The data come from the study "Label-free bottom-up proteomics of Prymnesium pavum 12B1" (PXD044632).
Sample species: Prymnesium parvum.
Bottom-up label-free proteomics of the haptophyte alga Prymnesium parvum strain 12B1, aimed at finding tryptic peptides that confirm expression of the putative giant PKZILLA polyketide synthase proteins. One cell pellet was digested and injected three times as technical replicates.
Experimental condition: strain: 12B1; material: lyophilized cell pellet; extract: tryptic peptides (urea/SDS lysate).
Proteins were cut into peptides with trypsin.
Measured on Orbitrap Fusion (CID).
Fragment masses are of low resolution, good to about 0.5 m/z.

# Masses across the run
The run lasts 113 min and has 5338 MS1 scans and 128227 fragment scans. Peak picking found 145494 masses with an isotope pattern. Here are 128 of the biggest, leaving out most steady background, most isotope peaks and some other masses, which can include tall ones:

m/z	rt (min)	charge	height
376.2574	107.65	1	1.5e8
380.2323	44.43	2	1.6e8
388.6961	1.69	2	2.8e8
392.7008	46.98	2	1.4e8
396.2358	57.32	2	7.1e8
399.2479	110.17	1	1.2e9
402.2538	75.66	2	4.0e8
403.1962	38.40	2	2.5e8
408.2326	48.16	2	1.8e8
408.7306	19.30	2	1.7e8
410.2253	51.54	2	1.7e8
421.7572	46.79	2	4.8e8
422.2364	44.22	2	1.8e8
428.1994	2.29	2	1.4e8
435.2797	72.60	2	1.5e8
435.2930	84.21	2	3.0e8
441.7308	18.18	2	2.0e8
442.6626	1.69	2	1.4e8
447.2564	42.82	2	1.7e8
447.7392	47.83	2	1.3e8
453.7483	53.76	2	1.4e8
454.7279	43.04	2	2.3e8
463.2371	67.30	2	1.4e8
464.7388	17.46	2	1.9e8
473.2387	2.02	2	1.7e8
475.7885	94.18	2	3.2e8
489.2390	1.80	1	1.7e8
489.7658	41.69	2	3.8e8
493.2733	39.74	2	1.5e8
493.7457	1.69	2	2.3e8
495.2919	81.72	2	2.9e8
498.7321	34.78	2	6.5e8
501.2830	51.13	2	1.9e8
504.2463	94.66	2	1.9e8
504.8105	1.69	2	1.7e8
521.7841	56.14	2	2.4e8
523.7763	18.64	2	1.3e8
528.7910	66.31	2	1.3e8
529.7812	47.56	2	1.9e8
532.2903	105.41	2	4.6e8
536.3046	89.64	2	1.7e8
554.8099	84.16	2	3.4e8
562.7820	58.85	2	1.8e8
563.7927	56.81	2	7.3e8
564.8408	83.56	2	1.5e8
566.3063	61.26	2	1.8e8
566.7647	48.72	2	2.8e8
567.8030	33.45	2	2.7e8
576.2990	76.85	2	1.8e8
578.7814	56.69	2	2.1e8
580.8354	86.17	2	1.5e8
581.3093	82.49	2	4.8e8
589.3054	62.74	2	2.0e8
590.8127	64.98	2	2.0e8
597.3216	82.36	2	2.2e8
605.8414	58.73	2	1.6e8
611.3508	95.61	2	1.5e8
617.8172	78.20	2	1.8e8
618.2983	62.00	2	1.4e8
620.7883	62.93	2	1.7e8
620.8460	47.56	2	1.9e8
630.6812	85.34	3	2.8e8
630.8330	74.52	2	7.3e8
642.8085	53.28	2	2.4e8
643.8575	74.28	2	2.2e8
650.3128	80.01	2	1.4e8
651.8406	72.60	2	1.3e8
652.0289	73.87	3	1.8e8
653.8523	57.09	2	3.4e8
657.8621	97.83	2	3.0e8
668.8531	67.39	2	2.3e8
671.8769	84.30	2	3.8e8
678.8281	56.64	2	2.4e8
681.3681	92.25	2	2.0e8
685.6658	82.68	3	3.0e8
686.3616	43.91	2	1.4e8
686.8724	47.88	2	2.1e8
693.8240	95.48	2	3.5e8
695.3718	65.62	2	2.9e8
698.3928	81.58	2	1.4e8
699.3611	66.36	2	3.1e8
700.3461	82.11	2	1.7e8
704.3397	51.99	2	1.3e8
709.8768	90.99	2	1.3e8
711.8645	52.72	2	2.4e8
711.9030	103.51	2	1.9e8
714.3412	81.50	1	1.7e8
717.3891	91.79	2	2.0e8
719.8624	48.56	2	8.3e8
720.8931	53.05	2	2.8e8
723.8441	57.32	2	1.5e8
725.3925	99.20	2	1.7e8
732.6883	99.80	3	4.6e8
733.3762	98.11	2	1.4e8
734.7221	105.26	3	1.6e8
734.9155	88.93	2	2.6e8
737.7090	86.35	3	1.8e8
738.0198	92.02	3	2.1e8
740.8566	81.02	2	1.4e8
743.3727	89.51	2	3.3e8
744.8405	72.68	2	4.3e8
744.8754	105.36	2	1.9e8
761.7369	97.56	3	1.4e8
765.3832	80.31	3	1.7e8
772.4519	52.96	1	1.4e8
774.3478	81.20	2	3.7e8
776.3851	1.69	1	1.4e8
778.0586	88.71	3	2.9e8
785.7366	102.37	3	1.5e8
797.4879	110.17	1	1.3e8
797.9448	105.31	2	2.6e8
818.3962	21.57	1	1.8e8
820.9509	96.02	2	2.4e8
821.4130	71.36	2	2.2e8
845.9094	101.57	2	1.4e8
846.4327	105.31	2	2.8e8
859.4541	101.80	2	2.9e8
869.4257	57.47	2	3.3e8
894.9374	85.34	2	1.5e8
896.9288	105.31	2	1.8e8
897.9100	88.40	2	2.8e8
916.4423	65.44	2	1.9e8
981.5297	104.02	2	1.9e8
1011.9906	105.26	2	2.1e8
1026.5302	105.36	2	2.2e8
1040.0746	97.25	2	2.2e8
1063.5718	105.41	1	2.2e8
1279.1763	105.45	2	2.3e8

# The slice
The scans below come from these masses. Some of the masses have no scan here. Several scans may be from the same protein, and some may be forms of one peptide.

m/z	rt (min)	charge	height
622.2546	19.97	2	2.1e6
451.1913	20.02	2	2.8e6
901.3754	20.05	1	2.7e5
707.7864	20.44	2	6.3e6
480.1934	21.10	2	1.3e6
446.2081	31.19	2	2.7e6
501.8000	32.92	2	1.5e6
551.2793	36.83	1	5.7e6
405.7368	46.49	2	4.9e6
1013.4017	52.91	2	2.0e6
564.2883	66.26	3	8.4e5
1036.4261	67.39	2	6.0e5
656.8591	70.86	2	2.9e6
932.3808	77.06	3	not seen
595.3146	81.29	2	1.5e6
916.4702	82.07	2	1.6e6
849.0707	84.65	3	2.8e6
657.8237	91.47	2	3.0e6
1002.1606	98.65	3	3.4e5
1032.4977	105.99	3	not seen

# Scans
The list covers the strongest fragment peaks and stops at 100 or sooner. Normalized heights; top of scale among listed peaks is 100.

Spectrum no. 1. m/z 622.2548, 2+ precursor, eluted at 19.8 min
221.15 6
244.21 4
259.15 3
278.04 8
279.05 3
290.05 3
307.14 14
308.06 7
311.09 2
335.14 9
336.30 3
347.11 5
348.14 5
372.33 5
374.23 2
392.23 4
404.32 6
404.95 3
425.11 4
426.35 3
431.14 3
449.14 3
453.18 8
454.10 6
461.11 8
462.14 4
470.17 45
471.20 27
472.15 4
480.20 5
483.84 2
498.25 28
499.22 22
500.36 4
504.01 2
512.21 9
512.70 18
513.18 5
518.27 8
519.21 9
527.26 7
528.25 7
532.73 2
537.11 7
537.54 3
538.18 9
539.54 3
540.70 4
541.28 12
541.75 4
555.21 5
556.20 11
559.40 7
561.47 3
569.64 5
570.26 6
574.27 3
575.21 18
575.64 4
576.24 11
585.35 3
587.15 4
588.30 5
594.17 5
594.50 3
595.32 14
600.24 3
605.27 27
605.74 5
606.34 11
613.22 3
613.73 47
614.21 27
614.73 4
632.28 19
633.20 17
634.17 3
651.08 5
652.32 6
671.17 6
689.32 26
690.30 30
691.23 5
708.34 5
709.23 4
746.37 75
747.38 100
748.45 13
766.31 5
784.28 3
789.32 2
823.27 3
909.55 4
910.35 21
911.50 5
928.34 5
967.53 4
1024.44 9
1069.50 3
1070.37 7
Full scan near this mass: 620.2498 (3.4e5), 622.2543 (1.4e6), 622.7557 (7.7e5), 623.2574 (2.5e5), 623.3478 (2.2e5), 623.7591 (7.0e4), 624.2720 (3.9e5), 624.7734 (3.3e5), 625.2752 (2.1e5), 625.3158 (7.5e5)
Assignments: y3 +GDR at 347.11, y4 +G at 404.32, y5 +G at 461.11, y6 +G at 518.27, y7 +G at 575.21, y8 +G at 632.28, y9 +G at 689.32, y10 +G at 746.37, y13++ +GGY at 512.70, b2 +YG at 221.15, b3 +G at 278.04, b4 +G at 335.14, b5 +Y at 498.25, b6 +G at 555.21, b14 at 1069.50, b5-H2O at 480.20, b6-NH3 at 538.18, b7-H2O at 594.17, b9-H2O at 708.34, a4 at 307.14, a5 at 470.17, a6 at 527.26, prec-H2O++ at 613.73
Top candidate: YGGGYGGGGGGGGDR
Assignment confidence: 0.99
Could also be: -
Protein: C3H1-type domain-containing protein (AB1Y20_014171, A0AB34IGE0)

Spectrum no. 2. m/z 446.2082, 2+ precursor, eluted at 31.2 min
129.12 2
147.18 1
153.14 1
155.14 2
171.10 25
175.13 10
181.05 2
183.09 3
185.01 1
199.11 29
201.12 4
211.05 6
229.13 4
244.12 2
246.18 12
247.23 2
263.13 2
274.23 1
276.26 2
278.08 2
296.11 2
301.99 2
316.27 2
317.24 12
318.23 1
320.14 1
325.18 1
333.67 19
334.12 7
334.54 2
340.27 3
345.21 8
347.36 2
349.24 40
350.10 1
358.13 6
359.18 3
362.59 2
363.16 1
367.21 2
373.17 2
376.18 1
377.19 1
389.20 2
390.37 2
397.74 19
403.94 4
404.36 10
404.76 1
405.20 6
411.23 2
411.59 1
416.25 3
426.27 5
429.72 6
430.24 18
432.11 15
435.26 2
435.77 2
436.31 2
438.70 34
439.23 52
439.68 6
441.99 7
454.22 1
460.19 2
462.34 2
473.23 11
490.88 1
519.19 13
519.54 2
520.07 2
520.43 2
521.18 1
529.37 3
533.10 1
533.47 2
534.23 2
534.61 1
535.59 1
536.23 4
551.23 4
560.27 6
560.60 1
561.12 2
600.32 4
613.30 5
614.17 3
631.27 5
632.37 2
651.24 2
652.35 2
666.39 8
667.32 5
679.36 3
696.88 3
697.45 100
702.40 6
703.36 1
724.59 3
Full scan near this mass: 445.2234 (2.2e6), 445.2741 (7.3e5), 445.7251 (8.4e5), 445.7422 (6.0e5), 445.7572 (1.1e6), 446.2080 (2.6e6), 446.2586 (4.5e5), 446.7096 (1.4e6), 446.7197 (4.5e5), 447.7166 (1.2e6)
Assignments: none made
Top candidate: none found

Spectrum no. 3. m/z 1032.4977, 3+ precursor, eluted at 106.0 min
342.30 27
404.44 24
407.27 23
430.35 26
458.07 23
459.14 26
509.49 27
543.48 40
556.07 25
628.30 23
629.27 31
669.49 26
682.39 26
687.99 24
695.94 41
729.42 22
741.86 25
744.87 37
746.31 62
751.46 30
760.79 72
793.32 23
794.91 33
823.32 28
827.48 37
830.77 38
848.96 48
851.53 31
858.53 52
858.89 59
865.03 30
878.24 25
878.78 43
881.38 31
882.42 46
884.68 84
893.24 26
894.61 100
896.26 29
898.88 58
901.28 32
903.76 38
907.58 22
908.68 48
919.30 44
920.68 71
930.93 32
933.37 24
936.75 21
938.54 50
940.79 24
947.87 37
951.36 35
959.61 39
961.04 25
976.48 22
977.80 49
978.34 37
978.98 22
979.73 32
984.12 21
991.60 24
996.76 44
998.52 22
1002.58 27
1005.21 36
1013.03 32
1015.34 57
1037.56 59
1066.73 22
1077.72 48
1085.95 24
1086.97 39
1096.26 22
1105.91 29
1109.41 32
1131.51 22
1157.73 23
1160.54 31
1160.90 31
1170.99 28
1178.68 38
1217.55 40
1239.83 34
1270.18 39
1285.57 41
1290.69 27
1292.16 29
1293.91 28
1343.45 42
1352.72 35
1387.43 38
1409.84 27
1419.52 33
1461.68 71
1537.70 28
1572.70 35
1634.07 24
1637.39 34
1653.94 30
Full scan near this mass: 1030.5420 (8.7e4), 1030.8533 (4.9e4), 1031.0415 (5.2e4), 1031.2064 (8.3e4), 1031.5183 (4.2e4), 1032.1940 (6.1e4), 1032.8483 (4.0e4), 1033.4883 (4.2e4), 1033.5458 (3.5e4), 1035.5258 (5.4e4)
Assignments: none made
Top candidate: none found

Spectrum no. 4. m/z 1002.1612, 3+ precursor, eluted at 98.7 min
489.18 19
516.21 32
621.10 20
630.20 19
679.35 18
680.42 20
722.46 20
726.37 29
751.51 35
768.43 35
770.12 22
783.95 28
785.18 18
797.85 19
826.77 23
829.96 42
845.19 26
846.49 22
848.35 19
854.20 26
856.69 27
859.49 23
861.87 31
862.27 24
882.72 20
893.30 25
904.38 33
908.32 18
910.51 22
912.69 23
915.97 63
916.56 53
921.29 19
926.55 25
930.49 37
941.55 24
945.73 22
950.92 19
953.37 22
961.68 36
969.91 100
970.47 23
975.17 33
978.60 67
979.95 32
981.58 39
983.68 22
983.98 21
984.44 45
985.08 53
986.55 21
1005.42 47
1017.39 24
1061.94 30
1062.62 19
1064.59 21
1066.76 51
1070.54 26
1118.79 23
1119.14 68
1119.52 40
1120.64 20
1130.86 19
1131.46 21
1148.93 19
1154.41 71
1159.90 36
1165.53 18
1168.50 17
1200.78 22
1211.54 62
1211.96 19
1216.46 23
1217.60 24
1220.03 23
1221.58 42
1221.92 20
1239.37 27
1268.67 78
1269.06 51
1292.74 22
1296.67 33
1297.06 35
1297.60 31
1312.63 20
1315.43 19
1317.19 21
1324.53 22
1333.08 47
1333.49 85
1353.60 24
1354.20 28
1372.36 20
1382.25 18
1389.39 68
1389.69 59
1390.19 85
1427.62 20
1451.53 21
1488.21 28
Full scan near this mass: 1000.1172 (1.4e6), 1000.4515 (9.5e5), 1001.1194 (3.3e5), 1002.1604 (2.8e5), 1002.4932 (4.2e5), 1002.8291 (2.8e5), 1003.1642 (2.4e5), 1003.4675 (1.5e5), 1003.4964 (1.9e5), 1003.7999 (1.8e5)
Assignments: y8 at 930.49, y9 +S at 1017.39, y11 +GF at 1221.58, y12 +A at 1292.74, y15++ +STN at 797.85, y17++ +GA at 861.87, y18++ +T at 912.69, y19++ +D at 969.91, y20++ +A at 1005.42, y21++ +I at 1061.94, y22++ +N at 1119.14, y23++ +A at 1154.41, y25++ +NN at 1268.67, y26++ +E at 1333.49, y27++ +L at 1389.69, b7 at 768.43, b10 +NIA at 1066.76, b6-H2O at 679.35, b6-NH3 at 680.42, y24++ or b24++ at 1211.54
Top candidate: LLLENNANIADTGASTNAGFSPLHYAAMK
Assignment confidence: 0.99
Could also be: -
Protein: Uncharacterized protein (AB1Y20_011754, A0AB34IIB9)

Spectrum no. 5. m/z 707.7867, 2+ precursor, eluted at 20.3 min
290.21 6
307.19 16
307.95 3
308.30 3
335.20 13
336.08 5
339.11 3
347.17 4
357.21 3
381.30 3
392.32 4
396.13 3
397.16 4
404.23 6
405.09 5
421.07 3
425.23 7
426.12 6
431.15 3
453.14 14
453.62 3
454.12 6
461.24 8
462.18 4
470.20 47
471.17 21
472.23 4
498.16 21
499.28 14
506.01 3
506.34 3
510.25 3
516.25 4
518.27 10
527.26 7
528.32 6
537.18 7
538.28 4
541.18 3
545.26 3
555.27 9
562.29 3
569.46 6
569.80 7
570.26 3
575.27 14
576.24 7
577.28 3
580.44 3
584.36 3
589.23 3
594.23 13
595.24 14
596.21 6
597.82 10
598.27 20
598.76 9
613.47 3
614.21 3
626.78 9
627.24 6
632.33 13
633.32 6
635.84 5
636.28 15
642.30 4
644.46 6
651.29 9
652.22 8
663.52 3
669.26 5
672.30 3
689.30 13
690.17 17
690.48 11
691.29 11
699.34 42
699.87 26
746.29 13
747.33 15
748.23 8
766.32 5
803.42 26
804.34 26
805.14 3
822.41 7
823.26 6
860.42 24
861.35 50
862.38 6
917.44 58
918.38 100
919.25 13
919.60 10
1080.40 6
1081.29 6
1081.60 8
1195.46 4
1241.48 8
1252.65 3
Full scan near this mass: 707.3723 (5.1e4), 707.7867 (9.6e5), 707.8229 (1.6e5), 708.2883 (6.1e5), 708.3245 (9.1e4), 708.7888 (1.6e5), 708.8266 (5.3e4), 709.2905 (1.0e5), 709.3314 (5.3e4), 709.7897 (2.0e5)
Assignments: y2 +DR at 290.21, y3 +G at 347.17, y4 +G at 404.23, y5 +G at 461.24, y6 +G at 518.27, y7 +G at 575.27, y8 +G at 632.33, y9 +G at 689.30, y10 +G at 746.29, y11 +G at 803.42, y12 +G at 860.42, y13 +G at 917.44, y14 +Y at 1080.40, y16++ +GG at 597.82, b4 at 335.20, b5 +Y at 498.16, b6 +G at 555.27, b8 +GG at 669.26, y9-NH3 at 672.30, b6-H2O at 537.18, b7-H2O at 594.23, b7-NH3 at 595.24, b8-H2O at 651.29, b11-H2O at 822.41, a4 at 307.19, a5 at 470.20, a6 at 527.26, a7 at 584.36, b7-NH3 13C at 596.21, y8 13C at 633.32
Top candidate: YGGGYGGGGGGGGGGGDR
Assignment confidence: 0.99
Could also be: -
Protein: C3H1-type domain-containing protein (AB1Y20_014171, A0AB34IGE0)

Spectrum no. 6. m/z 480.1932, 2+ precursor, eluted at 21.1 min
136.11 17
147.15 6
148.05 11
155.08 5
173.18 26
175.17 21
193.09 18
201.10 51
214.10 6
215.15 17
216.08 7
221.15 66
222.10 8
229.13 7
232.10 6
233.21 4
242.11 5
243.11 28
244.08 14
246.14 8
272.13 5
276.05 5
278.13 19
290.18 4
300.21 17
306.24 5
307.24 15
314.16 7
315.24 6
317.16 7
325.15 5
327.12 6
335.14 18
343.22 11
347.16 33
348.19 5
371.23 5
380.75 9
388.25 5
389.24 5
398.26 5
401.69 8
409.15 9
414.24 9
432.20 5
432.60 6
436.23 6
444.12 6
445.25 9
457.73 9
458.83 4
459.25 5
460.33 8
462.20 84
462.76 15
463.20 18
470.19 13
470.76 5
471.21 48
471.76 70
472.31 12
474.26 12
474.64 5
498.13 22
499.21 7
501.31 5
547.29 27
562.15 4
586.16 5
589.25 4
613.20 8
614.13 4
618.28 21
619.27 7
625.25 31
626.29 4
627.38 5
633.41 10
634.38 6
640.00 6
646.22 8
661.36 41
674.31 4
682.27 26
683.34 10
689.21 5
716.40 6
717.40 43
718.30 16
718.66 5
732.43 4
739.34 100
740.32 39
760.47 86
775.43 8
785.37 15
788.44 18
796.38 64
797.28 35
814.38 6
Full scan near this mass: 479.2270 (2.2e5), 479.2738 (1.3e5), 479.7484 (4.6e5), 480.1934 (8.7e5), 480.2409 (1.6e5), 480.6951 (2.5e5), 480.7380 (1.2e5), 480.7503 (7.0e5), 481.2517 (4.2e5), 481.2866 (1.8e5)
Assignments: y1 +R at 175.17, y2 +D at 290.18, y3 +G at 347.16, y4 +D at 462.20, y5 +Y at 625.25, y6 +G at 682.27, y7 +G at 739.34, y8 +G at 796.38, b2 +YG at 221.15, b3 +G at 278.13, b4 +G at 335.14, b5 +Y at 498.13, b6 +D at 613.20, b8 +GD at 785.37, y2-H2O at 272.13, b4-H2O at 317.16, a2 at 193.09, a5 at 470.19, prec-H2O++ at 471.21, b5 13C at 499.21, b6 13C at 614.13, y5 13C at 626.29, y6 13C at 683.34, y7 13C at 740.32, y8 13C at 797.28
Top candidate: YGGGYDGDR
Assignment confidence: 0.99
Could also be: -
Protein: C3H1-type domain-containing protein (AB1Y20_014171, A0AB34IGE0)

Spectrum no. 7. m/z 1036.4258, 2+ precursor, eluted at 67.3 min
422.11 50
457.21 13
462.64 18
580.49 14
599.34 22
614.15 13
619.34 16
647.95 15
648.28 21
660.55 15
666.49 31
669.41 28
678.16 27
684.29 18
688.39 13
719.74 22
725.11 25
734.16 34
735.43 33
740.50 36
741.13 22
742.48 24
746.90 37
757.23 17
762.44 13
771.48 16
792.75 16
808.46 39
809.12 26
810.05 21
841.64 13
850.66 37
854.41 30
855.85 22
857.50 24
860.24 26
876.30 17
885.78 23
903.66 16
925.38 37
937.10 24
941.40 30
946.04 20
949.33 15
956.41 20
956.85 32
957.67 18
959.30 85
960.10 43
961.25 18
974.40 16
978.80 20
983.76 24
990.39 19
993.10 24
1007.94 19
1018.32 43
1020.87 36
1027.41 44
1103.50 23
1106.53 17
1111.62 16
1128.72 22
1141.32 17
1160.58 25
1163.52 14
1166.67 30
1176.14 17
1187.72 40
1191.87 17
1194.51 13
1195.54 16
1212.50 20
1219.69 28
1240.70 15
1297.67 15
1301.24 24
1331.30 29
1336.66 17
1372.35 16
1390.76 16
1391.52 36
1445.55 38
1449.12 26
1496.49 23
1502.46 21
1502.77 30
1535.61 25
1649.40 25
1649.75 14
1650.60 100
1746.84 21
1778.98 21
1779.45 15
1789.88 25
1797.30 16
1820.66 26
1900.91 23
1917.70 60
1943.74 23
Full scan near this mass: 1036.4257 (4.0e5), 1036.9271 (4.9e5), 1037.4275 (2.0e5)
Assignments: y3 +FQK at 422.11, y6 +C(+57.02)YD at 860.24, y9 +GGE at 1103.50, y10 +G at 1160.58, y13 +GGG at 1331.30, y13++ at 666.49, y15 +GG at 1445.55, y16 +G at 1502.77, y17 +F at 1649.75, y20 +GGG at 1820.66, y21 +P at 1917.70, y21++ at 959.30, y22++ +P at 1007.94, b9 at 684.29, b10 +G at 741.13, b17 at 1212.50, b18 +C(+57.02) at 1372.35, b19 +Y at 1535.61, b20 +D at 1650.60, b17-H2O at 1194.51, a8 at 599.34, prec-H2O++ at 1027.41
Top candidate: GPPGGGFGGGGGGGGGEC(+57.02)YDFQK
Assignment confidence: 0.99
Could also be: -
Protein: C3H1-type domain-containing protein (AB1Y20_014171, A0AB34IGE0)

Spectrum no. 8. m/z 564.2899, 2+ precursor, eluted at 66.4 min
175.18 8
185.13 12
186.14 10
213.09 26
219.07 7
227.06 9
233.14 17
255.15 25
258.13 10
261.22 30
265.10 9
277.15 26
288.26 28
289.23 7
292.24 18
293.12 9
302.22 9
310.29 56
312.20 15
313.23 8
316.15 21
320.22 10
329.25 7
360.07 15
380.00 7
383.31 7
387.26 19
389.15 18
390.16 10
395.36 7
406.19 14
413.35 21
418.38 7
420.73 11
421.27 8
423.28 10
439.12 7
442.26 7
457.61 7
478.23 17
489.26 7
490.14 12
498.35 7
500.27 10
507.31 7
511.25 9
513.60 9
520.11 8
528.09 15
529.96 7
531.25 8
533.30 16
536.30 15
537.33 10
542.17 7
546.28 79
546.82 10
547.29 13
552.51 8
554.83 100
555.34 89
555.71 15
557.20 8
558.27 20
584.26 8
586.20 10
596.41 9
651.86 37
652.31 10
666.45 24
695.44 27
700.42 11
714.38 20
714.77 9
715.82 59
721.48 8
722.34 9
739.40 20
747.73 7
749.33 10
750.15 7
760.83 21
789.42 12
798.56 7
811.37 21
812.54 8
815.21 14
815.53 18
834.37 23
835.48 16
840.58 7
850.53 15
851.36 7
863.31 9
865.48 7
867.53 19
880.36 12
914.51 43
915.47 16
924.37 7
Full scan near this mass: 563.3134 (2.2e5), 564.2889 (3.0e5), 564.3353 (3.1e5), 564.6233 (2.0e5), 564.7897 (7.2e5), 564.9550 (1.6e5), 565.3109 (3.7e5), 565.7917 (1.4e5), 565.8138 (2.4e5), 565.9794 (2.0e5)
Assignments: none made
Top candidate: unassigned

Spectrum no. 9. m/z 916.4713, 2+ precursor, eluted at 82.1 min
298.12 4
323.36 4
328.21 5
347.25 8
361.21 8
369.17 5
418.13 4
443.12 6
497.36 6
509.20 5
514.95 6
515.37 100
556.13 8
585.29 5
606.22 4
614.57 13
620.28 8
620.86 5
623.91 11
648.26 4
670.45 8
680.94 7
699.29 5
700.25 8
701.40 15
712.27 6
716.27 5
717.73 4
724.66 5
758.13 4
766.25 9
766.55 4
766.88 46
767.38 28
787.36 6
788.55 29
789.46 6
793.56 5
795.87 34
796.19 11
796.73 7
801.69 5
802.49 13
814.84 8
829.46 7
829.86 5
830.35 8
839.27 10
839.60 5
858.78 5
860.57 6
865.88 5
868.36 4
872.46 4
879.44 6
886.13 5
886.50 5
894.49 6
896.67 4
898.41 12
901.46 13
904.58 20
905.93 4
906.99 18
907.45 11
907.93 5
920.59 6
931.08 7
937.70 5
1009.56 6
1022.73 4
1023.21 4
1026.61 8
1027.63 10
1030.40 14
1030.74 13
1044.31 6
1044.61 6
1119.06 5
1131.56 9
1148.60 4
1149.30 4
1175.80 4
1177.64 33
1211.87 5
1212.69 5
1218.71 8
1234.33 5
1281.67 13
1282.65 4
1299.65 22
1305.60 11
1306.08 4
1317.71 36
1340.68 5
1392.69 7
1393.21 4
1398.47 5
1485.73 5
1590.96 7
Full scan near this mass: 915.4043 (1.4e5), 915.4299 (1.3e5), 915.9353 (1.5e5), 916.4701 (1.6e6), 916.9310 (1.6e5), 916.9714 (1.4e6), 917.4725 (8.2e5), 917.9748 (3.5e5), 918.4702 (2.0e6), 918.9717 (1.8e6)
Assignments: y3 +TVK at 347.25, y5 +PA at 515.37, y6 +V at 614.57, y7 +S at 701.40, y8 +S at 788.55, y9 +L at 901.46, y10 +E at 1030.40, y11 +F at 1177.64, y12 +Q at 1305.60, y13 +S at 1392.69, y15 +PT at 1590.96, y15++ at 795.87, b8 at 802.49, b10 +EL at 1044.61, b11 +S at 1131.56, b12 +S at 1218.71, b13 +V at 1317.71, b15 +PA at 1485.73, y5-H2O at 497.36, b6-H2O at 509.20, b10-H2O at 1026.61, b10-NH3 at 1027.63, b13-H2O at 1299.65, prec-H2O++ at 907.45, y8 13C at 789.46
Top candidate: GPSPTSQFELSSVPATVK
Assignment confidence: 0.99
Could also be: -
Protein: Phospholipase C (AB1Y20_001613, A0AB34K890)

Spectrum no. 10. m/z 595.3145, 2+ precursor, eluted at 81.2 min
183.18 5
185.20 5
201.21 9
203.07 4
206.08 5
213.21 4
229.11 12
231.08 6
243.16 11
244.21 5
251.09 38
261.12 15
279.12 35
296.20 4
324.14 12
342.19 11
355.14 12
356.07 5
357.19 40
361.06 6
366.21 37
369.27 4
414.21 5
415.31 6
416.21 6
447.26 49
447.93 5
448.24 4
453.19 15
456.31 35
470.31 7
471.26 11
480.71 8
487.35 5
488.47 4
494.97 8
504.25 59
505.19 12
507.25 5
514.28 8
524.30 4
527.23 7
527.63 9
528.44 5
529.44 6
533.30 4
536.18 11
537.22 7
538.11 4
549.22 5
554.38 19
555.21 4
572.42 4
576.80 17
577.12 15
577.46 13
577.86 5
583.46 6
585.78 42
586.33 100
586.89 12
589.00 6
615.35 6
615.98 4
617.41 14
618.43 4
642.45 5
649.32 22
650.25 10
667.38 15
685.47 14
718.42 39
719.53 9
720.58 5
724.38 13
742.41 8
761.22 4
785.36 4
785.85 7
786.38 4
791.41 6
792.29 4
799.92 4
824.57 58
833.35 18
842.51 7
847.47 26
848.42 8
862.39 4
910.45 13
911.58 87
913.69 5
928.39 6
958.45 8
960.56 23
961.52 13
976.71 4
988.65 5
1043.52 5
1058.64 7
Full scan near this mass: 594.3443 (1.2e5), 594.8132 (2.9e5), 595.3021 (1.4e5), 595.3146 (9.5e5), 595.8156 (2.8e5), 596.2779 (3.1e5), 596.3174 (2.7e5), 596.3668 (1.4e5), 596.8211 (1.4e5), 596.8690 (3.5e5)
Assignments: y2 +NK at 261.12, y3 +W at 447.26, y4 +G at 504.25, y5 +L at 617.41, y6 +T at 718.42, y7 +E at 847.47, y8 +L at 960.56, b2 +EV at 229.11, b3 +L at 342.19, b4 +E at 471.26, b5 +T at 572.42, b6 +L at 685.47, b7 +G at 742.41, y2-H2O at 243.16, y4-NH3 at 487.35, b3-H2O at 324.14, b4-H2O at 453.19, b5-H2O at 554.38, b6-H2O at 667.38, b7-H2O at 724.38, b8-H2O at 910.45, a2 at 201.21, prec-H2O++ at 585.78, y4 13C at 505.19, b5-H2O 13C at 555.21, y5 13C at 618.43, y6 13C at 719.53, y7 13C at 848.42, y8 13C at 961.52
Top candidate: EVLETLGWNK as its M+1 isotope
Assignment confidence: 0.90
Could also be: MFSPEQIPIK (0.05)
More than one sequence is compatible with the scan.
Protein: Methyltransferase FkbM domain-containing protein (AB1Y20_007468, A0AB34IYP6)

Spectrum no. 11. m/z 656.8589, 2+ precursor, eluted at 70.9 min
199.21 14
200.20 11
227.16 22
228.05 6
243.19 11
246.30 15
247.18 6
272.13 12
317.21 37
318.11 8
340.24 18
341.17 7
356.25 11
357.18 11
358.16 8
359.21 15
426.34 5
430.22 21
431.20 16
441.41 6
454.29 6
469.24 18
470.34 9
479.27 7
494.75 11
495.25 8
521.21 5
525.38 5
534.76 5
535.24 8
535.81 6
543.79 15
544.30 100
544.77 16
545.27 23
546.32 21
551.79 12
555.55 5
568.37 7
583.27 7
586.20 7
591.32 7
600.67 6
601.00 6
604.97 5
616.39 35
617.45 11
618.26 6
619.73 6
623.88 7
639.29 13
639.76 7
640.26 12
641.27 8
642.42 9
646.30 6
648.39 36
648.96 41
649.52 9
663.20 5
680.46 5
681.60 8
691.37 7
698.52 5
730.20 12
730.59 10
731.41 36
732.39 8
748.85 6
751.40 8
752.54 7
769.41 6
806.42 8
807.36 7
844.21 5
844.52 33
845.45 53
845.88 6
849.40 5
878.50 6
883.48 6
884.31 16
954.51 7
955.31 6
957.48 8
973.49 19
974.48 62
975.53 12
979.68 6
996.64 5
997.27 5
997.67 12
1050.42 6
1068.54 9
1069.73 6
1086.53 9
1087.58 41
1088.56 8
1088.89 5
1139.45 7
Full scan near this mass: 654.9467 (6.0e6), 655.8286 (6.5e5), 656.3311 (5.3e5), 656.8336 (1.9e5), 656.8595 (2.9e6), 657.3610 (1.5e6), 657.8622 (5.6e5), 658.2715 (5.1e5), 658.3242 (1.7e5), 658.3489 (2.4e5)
Assignments: y2 +AR at 246.30, y3 +A at 317.21, y4 +I at 430.22, y5 +D at 545.27, y6 +A at 616.39, y8 +NN at 844.52, y9 +E at 973.49, y10 +L at 1086.53, y10++ at 543.79, b2 +LL at 227.16, b3 +L at 340.24, b4 +E at 469.24, b5 +N at 583.27, b8 +NAD at 883.48, b9 +I at 996.64, y10-H2O at 1068.54, b6-NH3 at 680.46, b7-NH3 at 751.40, a2 at 199.21, y6 13C at 617.45, y10-H2O 13C at 1069.73
Top candidate: LLLENNADIAAR
Assignment confidence: 0.99
Could also be: -
Protein: Uncharacterized protein (AB1Y20_011754, A0AB34IIB9)

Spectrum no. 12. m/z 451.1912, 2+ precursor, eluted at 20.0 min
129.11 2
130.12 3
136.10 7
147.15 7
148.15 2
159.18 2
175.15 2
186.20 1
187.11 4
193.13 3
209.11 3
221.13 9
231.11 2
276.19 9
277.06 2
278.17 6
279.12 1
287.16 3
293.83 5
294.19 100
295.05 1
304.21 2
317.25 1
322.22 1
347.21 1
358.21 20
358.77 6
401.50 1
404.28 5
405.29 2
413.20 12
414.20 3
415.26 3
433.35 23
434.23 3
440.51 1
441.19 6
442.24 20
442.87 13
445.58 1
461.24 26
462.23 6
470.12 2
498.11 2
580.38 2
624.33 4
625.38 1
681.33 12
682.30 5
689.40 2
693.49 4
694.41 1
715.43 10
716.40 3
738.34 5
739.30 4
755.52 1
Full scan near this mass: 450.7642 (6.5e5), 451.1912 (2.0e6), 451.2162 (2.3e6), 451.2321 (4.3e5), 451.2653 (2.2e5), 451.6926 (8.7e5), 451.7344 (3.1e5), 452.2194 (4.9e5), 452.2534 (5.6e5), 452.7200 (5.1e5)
Assignments: y1 +R at 175.15, y3 +GD at 347.21, y4 +G at 404.28, y5 +G at 461.24, y6 +Y at 624.33, y7 +G at 681.33, y8 +G at 738.34, b2 +YG at 221.13, b3 +G at 278.17, b4 +Y at 441.19, a2 at 193.13, a4 at 413.20, prec-H2O++ at 442.24, y4 13C at 405.29, y5 13C at 462.23, y6 13C at 625.38, y7 13C at 682.30
Top candidate: YGGYGGGDR
Assignment confidence: 0.99
Could also be: -
Protein: C3H1-type domain-containing protein (AB1Y20_014171, A0AB34IGE0)

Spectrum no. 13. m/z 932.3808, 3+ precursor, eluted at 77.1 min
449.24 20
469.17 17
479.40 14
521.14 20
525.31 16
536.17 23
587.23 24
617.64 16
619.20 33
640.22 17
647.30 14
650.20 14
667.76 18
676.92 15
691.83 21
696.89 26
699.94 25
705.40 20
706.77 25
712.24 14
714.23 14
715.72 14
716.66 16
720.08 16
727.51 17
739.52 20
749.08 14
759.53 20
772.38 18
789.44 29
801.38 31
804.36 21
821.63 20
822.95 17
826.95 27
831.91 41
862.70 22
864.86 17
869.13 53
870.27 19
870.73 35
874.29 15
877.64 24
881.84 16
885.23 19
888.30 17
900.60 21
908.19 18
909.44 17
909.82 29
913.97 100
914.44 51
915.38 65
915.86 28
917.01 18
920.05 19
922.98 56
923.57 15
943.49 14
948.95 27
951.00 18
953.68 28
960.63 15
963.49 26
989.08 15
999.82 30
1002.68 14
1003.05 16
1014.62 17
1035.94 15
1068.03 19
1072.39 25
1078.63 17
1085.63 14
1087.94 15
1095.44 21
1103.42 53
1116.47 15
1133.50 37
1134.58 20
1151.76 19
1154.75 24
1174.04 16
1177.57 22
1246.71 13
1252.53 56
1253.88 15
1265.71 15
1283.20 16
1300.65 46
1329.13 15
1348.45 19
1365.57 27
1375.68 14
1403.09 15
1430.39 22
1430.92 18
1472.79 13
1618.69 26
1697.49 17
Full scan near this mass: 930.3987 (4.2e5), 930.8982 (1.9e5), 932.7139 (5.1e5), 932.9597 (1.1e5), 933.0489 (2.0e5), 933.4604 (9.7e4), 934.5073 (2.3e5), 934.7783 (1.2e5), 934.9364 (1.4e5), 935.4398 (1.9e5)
Assignments: y3 +C(+57.02)NR at 449.24, y5 +AV at 619.20, y11 at 1252.53, y12 +L at 1365.57, y15++ +PSL at 831.91, y23+++ at 870.73, b10 at 1133.50, b14++ at 772.38, b22++ at 1174.04, b10 13C at 1134.58
Top candidate: GQRPC(+57.02)ADGC(+57.02)MPSLLGDGEC(+57.02)DAVC(+57.02)NR
Assignment confidence: 0.90
Could also be: -
Protein: Kringle-containing protein marking the eye and the nose (AB1Y20_006988, A0AB34IZN4)

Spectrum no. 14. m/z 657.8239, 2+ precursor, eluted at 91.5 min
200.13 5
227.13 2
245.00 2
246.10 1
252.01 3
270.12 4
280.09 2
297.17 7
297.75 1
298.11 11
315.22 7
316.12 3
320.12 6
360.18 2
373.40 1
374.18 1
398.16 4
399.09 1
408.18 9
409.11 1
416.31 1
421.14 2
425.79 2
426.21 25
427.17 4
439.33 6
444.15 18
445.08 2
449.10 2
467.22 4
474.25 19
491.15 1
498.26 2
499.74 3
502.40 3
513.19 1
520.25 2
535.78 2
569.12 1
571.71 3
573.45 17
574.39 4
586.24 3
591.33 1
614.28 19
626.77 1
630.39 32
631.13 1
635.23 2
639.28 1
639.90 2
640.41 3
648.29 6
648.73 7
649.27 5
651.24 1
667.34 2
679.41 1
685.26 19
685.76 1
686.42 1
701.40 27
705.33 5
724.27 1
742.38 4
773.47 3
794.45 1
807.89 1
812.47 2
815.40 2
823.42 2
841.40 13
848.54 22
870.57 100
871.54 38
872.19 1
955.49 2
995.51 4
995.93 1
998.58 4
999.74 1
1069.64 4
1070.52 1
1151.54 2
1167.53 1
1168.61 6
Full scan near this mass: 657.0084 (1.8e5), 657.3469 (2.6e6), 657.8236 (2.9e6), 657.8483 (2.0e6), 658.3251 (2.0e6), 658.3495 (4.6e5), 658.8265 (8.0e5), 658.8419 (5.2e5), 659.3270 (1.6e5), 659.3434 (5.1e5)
Assignments: y3 +NVK at 360.18, y4 +N at 474.25, y5 +V at 573.45, y6 +G at 630.39, y7 +A at 701.40, y8 +F at 848.54, y9 +F at 995.51, y9++ at 498.26, b3 +GDF at 320.12, b4 +F at 467.22, b5 +F at 614.28, b6 +A at 685.26, b7 +G at 742.38, b8 +V at 841.40, b9 +N at 955.49, b10 +N at 1069.64, b11 +V at 1168.61, b6-H2O at 667.34, b8-H2O at 823.42, b11-NH3 at 1151.54, a4 at 439.33, a5 at 586.24, y5 13C at 574.39, b10 13C at 1070.52
Top candidate: GDFFFAGVNNVK
Assignment confidence: 0.99
Could also be: -
Protein: 3-hydroxyacyl-[acyl-carrier-protein] dehydratase (AB1Y20_014401, A0AB34IF45)

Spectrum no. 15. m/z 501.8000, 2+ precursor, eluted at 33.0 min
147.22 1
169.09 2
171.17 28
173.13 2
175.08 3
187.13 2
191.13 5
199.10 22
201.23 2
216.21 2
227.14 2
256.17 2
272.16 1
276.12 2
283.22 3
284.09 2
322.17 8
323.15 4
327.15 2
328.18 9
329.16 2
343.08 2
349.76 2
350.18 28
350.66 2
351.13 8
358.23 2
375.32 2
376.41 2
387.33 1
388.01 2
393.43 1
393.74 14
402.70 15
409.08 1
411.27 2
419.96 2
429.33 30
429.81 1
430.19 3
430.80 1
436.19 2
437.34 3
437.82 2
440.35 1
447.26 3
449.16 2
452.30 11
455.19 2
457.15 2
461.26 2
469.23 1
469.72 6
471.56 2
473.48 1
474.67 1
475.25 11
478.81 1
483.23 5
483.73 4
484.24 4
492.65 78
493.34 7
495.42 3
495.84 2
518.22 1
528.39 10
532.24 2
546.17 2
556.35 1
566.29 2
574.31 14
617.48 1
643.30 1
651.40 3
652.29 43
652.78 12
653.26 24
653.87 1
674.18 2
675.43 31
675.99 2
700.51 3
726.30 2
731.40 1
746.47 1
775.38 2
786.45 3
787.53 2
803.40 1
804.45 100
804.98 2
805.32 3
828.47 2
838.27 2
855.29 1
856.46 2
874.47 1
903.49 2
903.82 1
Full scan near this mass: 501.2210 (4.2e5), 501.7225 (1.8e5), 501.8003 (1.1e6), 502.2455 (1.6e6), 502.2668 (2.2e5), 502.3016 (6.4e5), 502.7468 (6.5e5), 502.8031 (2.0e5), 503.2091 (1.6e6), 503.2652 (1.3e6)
Assignments: y4 at 429.33, y5 +V at 528.39, y6 +F at 675.43, y7 +E at 804.45, y7++ at 402.70, y8 +V at 903.49, y8++ at 452.30, b2 +VV at 199.10, b3 +E at 328.18, b4 +F at 475.25, b5 +V at 574.31, y4-H2O at 411.27, y7-H2O at 786.45, y7-H2O++ at 393.74, b4-H2O at 457.15, a2 at 171.17, a4 at 447.26, prec-H2O++ at 492.65, y7-H2O 13C at 787.53
Top candidate: VVEFVPGKK
Assignment confidence: 0.99
Could also be: -
Protein: 3-hydroxyacyl-[acyl-carrier-protein] dehydratase (AB1Y20_014401, A0AB34IF45)

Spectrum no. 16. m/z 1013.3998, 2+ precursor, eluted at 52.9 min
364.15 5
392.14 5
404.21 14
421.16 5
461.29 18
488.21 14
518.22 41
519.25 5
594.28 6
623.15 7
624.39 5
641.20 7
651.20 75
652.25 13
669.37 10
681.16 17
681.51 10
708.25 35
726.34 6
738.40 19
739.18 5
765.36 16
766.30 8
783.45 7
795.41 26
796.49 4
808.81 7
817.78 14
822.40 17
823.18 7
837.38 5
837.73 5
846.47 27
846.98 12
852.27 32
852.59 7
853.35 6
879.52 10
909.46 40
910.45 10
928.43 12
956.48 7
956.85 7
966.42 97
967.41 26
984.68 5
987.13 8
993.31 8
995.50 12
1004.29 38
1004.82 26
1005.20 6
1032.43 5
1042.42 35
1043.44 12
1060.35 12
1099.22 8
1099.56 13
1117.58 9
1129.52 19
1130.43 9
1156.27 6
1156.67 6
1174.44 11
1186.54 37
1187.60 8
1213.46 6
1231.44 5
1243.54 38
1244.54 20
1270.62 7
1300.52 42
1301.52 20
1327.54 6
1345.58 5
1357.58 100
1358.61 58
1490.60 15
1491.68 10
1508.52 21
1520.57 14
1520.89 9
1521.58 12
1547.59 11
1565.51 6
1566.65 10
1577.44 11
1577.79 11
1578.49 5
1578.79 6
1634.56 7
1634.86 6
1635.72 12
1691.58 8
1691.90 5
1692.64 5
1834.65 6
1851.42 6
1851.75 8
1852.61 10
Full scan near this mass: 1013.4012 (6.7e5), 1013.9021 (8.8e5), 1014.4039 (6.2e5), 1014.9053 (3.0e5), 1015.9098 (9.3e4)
Assignments: y4 at 404.21, y5 +G at 461.29, y6 +G at 518.22, y7 +Y at 681.51, y8 +G at 738.40, y9 +G at 795.41, y10 +G at 852.27, y11 +G at 909.46, y12 +G at 966.42, y13 +Y at 1129.52, y14 +G at 1186.54, y15 +G at 1243.54, y16 +G at 1300.52, y17 +G at 1357.58, y18 +Y at 1520.57, y19 +G at 1577.79, y20 +G at 1634.56, y20++ at 817.78, y21 +G at 1691.58, y21++ at 846.47, y23++ +GY at 956.48, b5 at 392.14, b8 +GGY at 669.37, b9 +G at 726.34, b10 +G at 783.45, b13 +GGY at 1060.35, b14 +G at 1117.58, b15 +G at 1174.44, b16 +G at 1231.44, b18 +GG at 1345.58, b19 +Y at 1508.52, b20 +G at 1565.51, b24 at 1851.75, y20-H2O++ at 808.81, y21-H2O++ at 837.38, b7-H2O at 488.21, b9-H2O at 708.25, b10-H2O at 765.36, b11-H2O at 822.40, b13-H2O at 1042.42, b16-H2O at 1213.46, b17-H2O at 1270.62, b18-H2O at 1327.54, b19-H2O at 1490.60, b20-H2O at 1547.59, b24-NH3 at 1834.65, a5 at 364.15, a6 at 421.16, a8 at 641.20, a13 at 1032.43, b8-H2O or y16++ at 651.20, prec-H2O++ at 1004.29, y6 13C at 519.25, b10-H2O 13C at 766.30, y9 13C at 796.49, y11 13C at 910.45, y12 13C at 967.41, b13-H2O 13C at 1043.44, y13 13C at 1130.43, y14 13C at 1187.60, y15 13C at 1244.54, y16 13C at 1301.52, y17 13C at 1358.61, b19-H2O 13C at 1491.68, b24 13C at 1852.61
Top candidate: GGGYGGGYGGGGYGGGGGYGGGGDR
Assignment confidence: 0.99
Could also be: -
Protein: C3H1-type domain-containing protein (AB1Y20_014171, A0AB34IGE0)

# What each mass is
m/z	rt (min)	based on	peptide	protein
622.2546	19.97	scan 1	YGGGYGGGGGGGGDR	C3H1-type domain-containing protein (A0AB34IGE0)
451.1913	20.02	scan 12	YGGYGGGDR	C3H1-type domain-containing protein (A0AB34IGE0)
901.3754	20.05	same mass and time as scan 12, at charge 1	YGGYGGGDR	C3H1-type domain-containing protein (A0AB34IGE0)
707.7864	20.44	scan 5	YGGGYGGGGGGGGGGGDR	C3H1-type domain-containing protein (A0AB34IGE0)
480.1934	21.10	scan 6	YGGGYDGDR	C3H1-type domain-containing protein (A0AB34IGE0)
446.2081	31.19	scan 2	unlabelled	-
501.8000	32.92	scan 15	VVEFVPGKK	3-hydroxyacyl-[acyl-carrier-protein] dehydratase (A0AB34IF45)
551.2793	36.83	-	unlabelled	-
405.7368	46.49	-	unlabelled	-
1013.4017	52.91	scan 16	GGGYGGGYGGGGYGGGGGYGGGGDR	C3H1-type domain-containing protein (A0AB34IGE0)
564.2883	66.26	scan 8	unlabelled	-
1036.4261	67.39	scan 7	GPPGGGFGGGGGGGGGEC(+57.02)YDFQK	C3H1-type domain-containing protein (A0AB34IGE0)
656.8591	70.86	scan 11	LLLENNADIAAR	Uncharacterized protein (A0AB34IIB9)
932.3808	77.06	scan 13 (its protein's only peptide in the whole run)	GQRPC(+57.02)ADGC(+57.02)MPSLLGDGEC(+57.02)DAVC(+57.02)NR	Kringle-containing protein marking the eye and the nose (A0AB34IZN4) (rests on one peptide)
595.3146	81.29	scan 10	EVLETLGWNK as its M+1 isotope	Methyltransferase FkbM domain-containing protein (A0AB34IYP6)
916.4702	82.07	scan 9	GPSPTSQFELSSVPATVK	Phospholipase C (A0AB34K890)
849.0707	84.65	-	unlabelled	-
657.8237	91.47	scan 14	GDFFFAGVNNVK	3-hydroxyacyl-[acyl-carrier-protein] dehydratase (A0AB34IF45)
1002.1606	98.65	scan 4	LLLENNANIADTGASTNAGFSPLHYAAMK	Uncharacterized protein (A0AB34IIB9)
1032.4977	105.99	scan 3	unlabelled	-

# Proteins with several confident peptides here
- Scans 1, 5, 6, 7, 12 and 16: 6 peptides of C3H1-type domain-containing protein (AB1Y20_014171, A0AB34IGE0). These scans cover residues 104-126, 151-199 and 229-255 of its 260 residues.
- Scans 4 and 11: 2 peptides of Uncharacterized protein (AB1Y20_011754, A0AB34IIB9). These scans cover residues 114-125 and 246-274 of its 486 residues.
- Scans 14 and 15: 2 peptides of 3-hydroxyacyl-[acyl-carrier-protein] dehydratase (AB1Y20_014401, A0AB34IF45). These scans cover residues 82-90 and 141-152 of its 207 residues.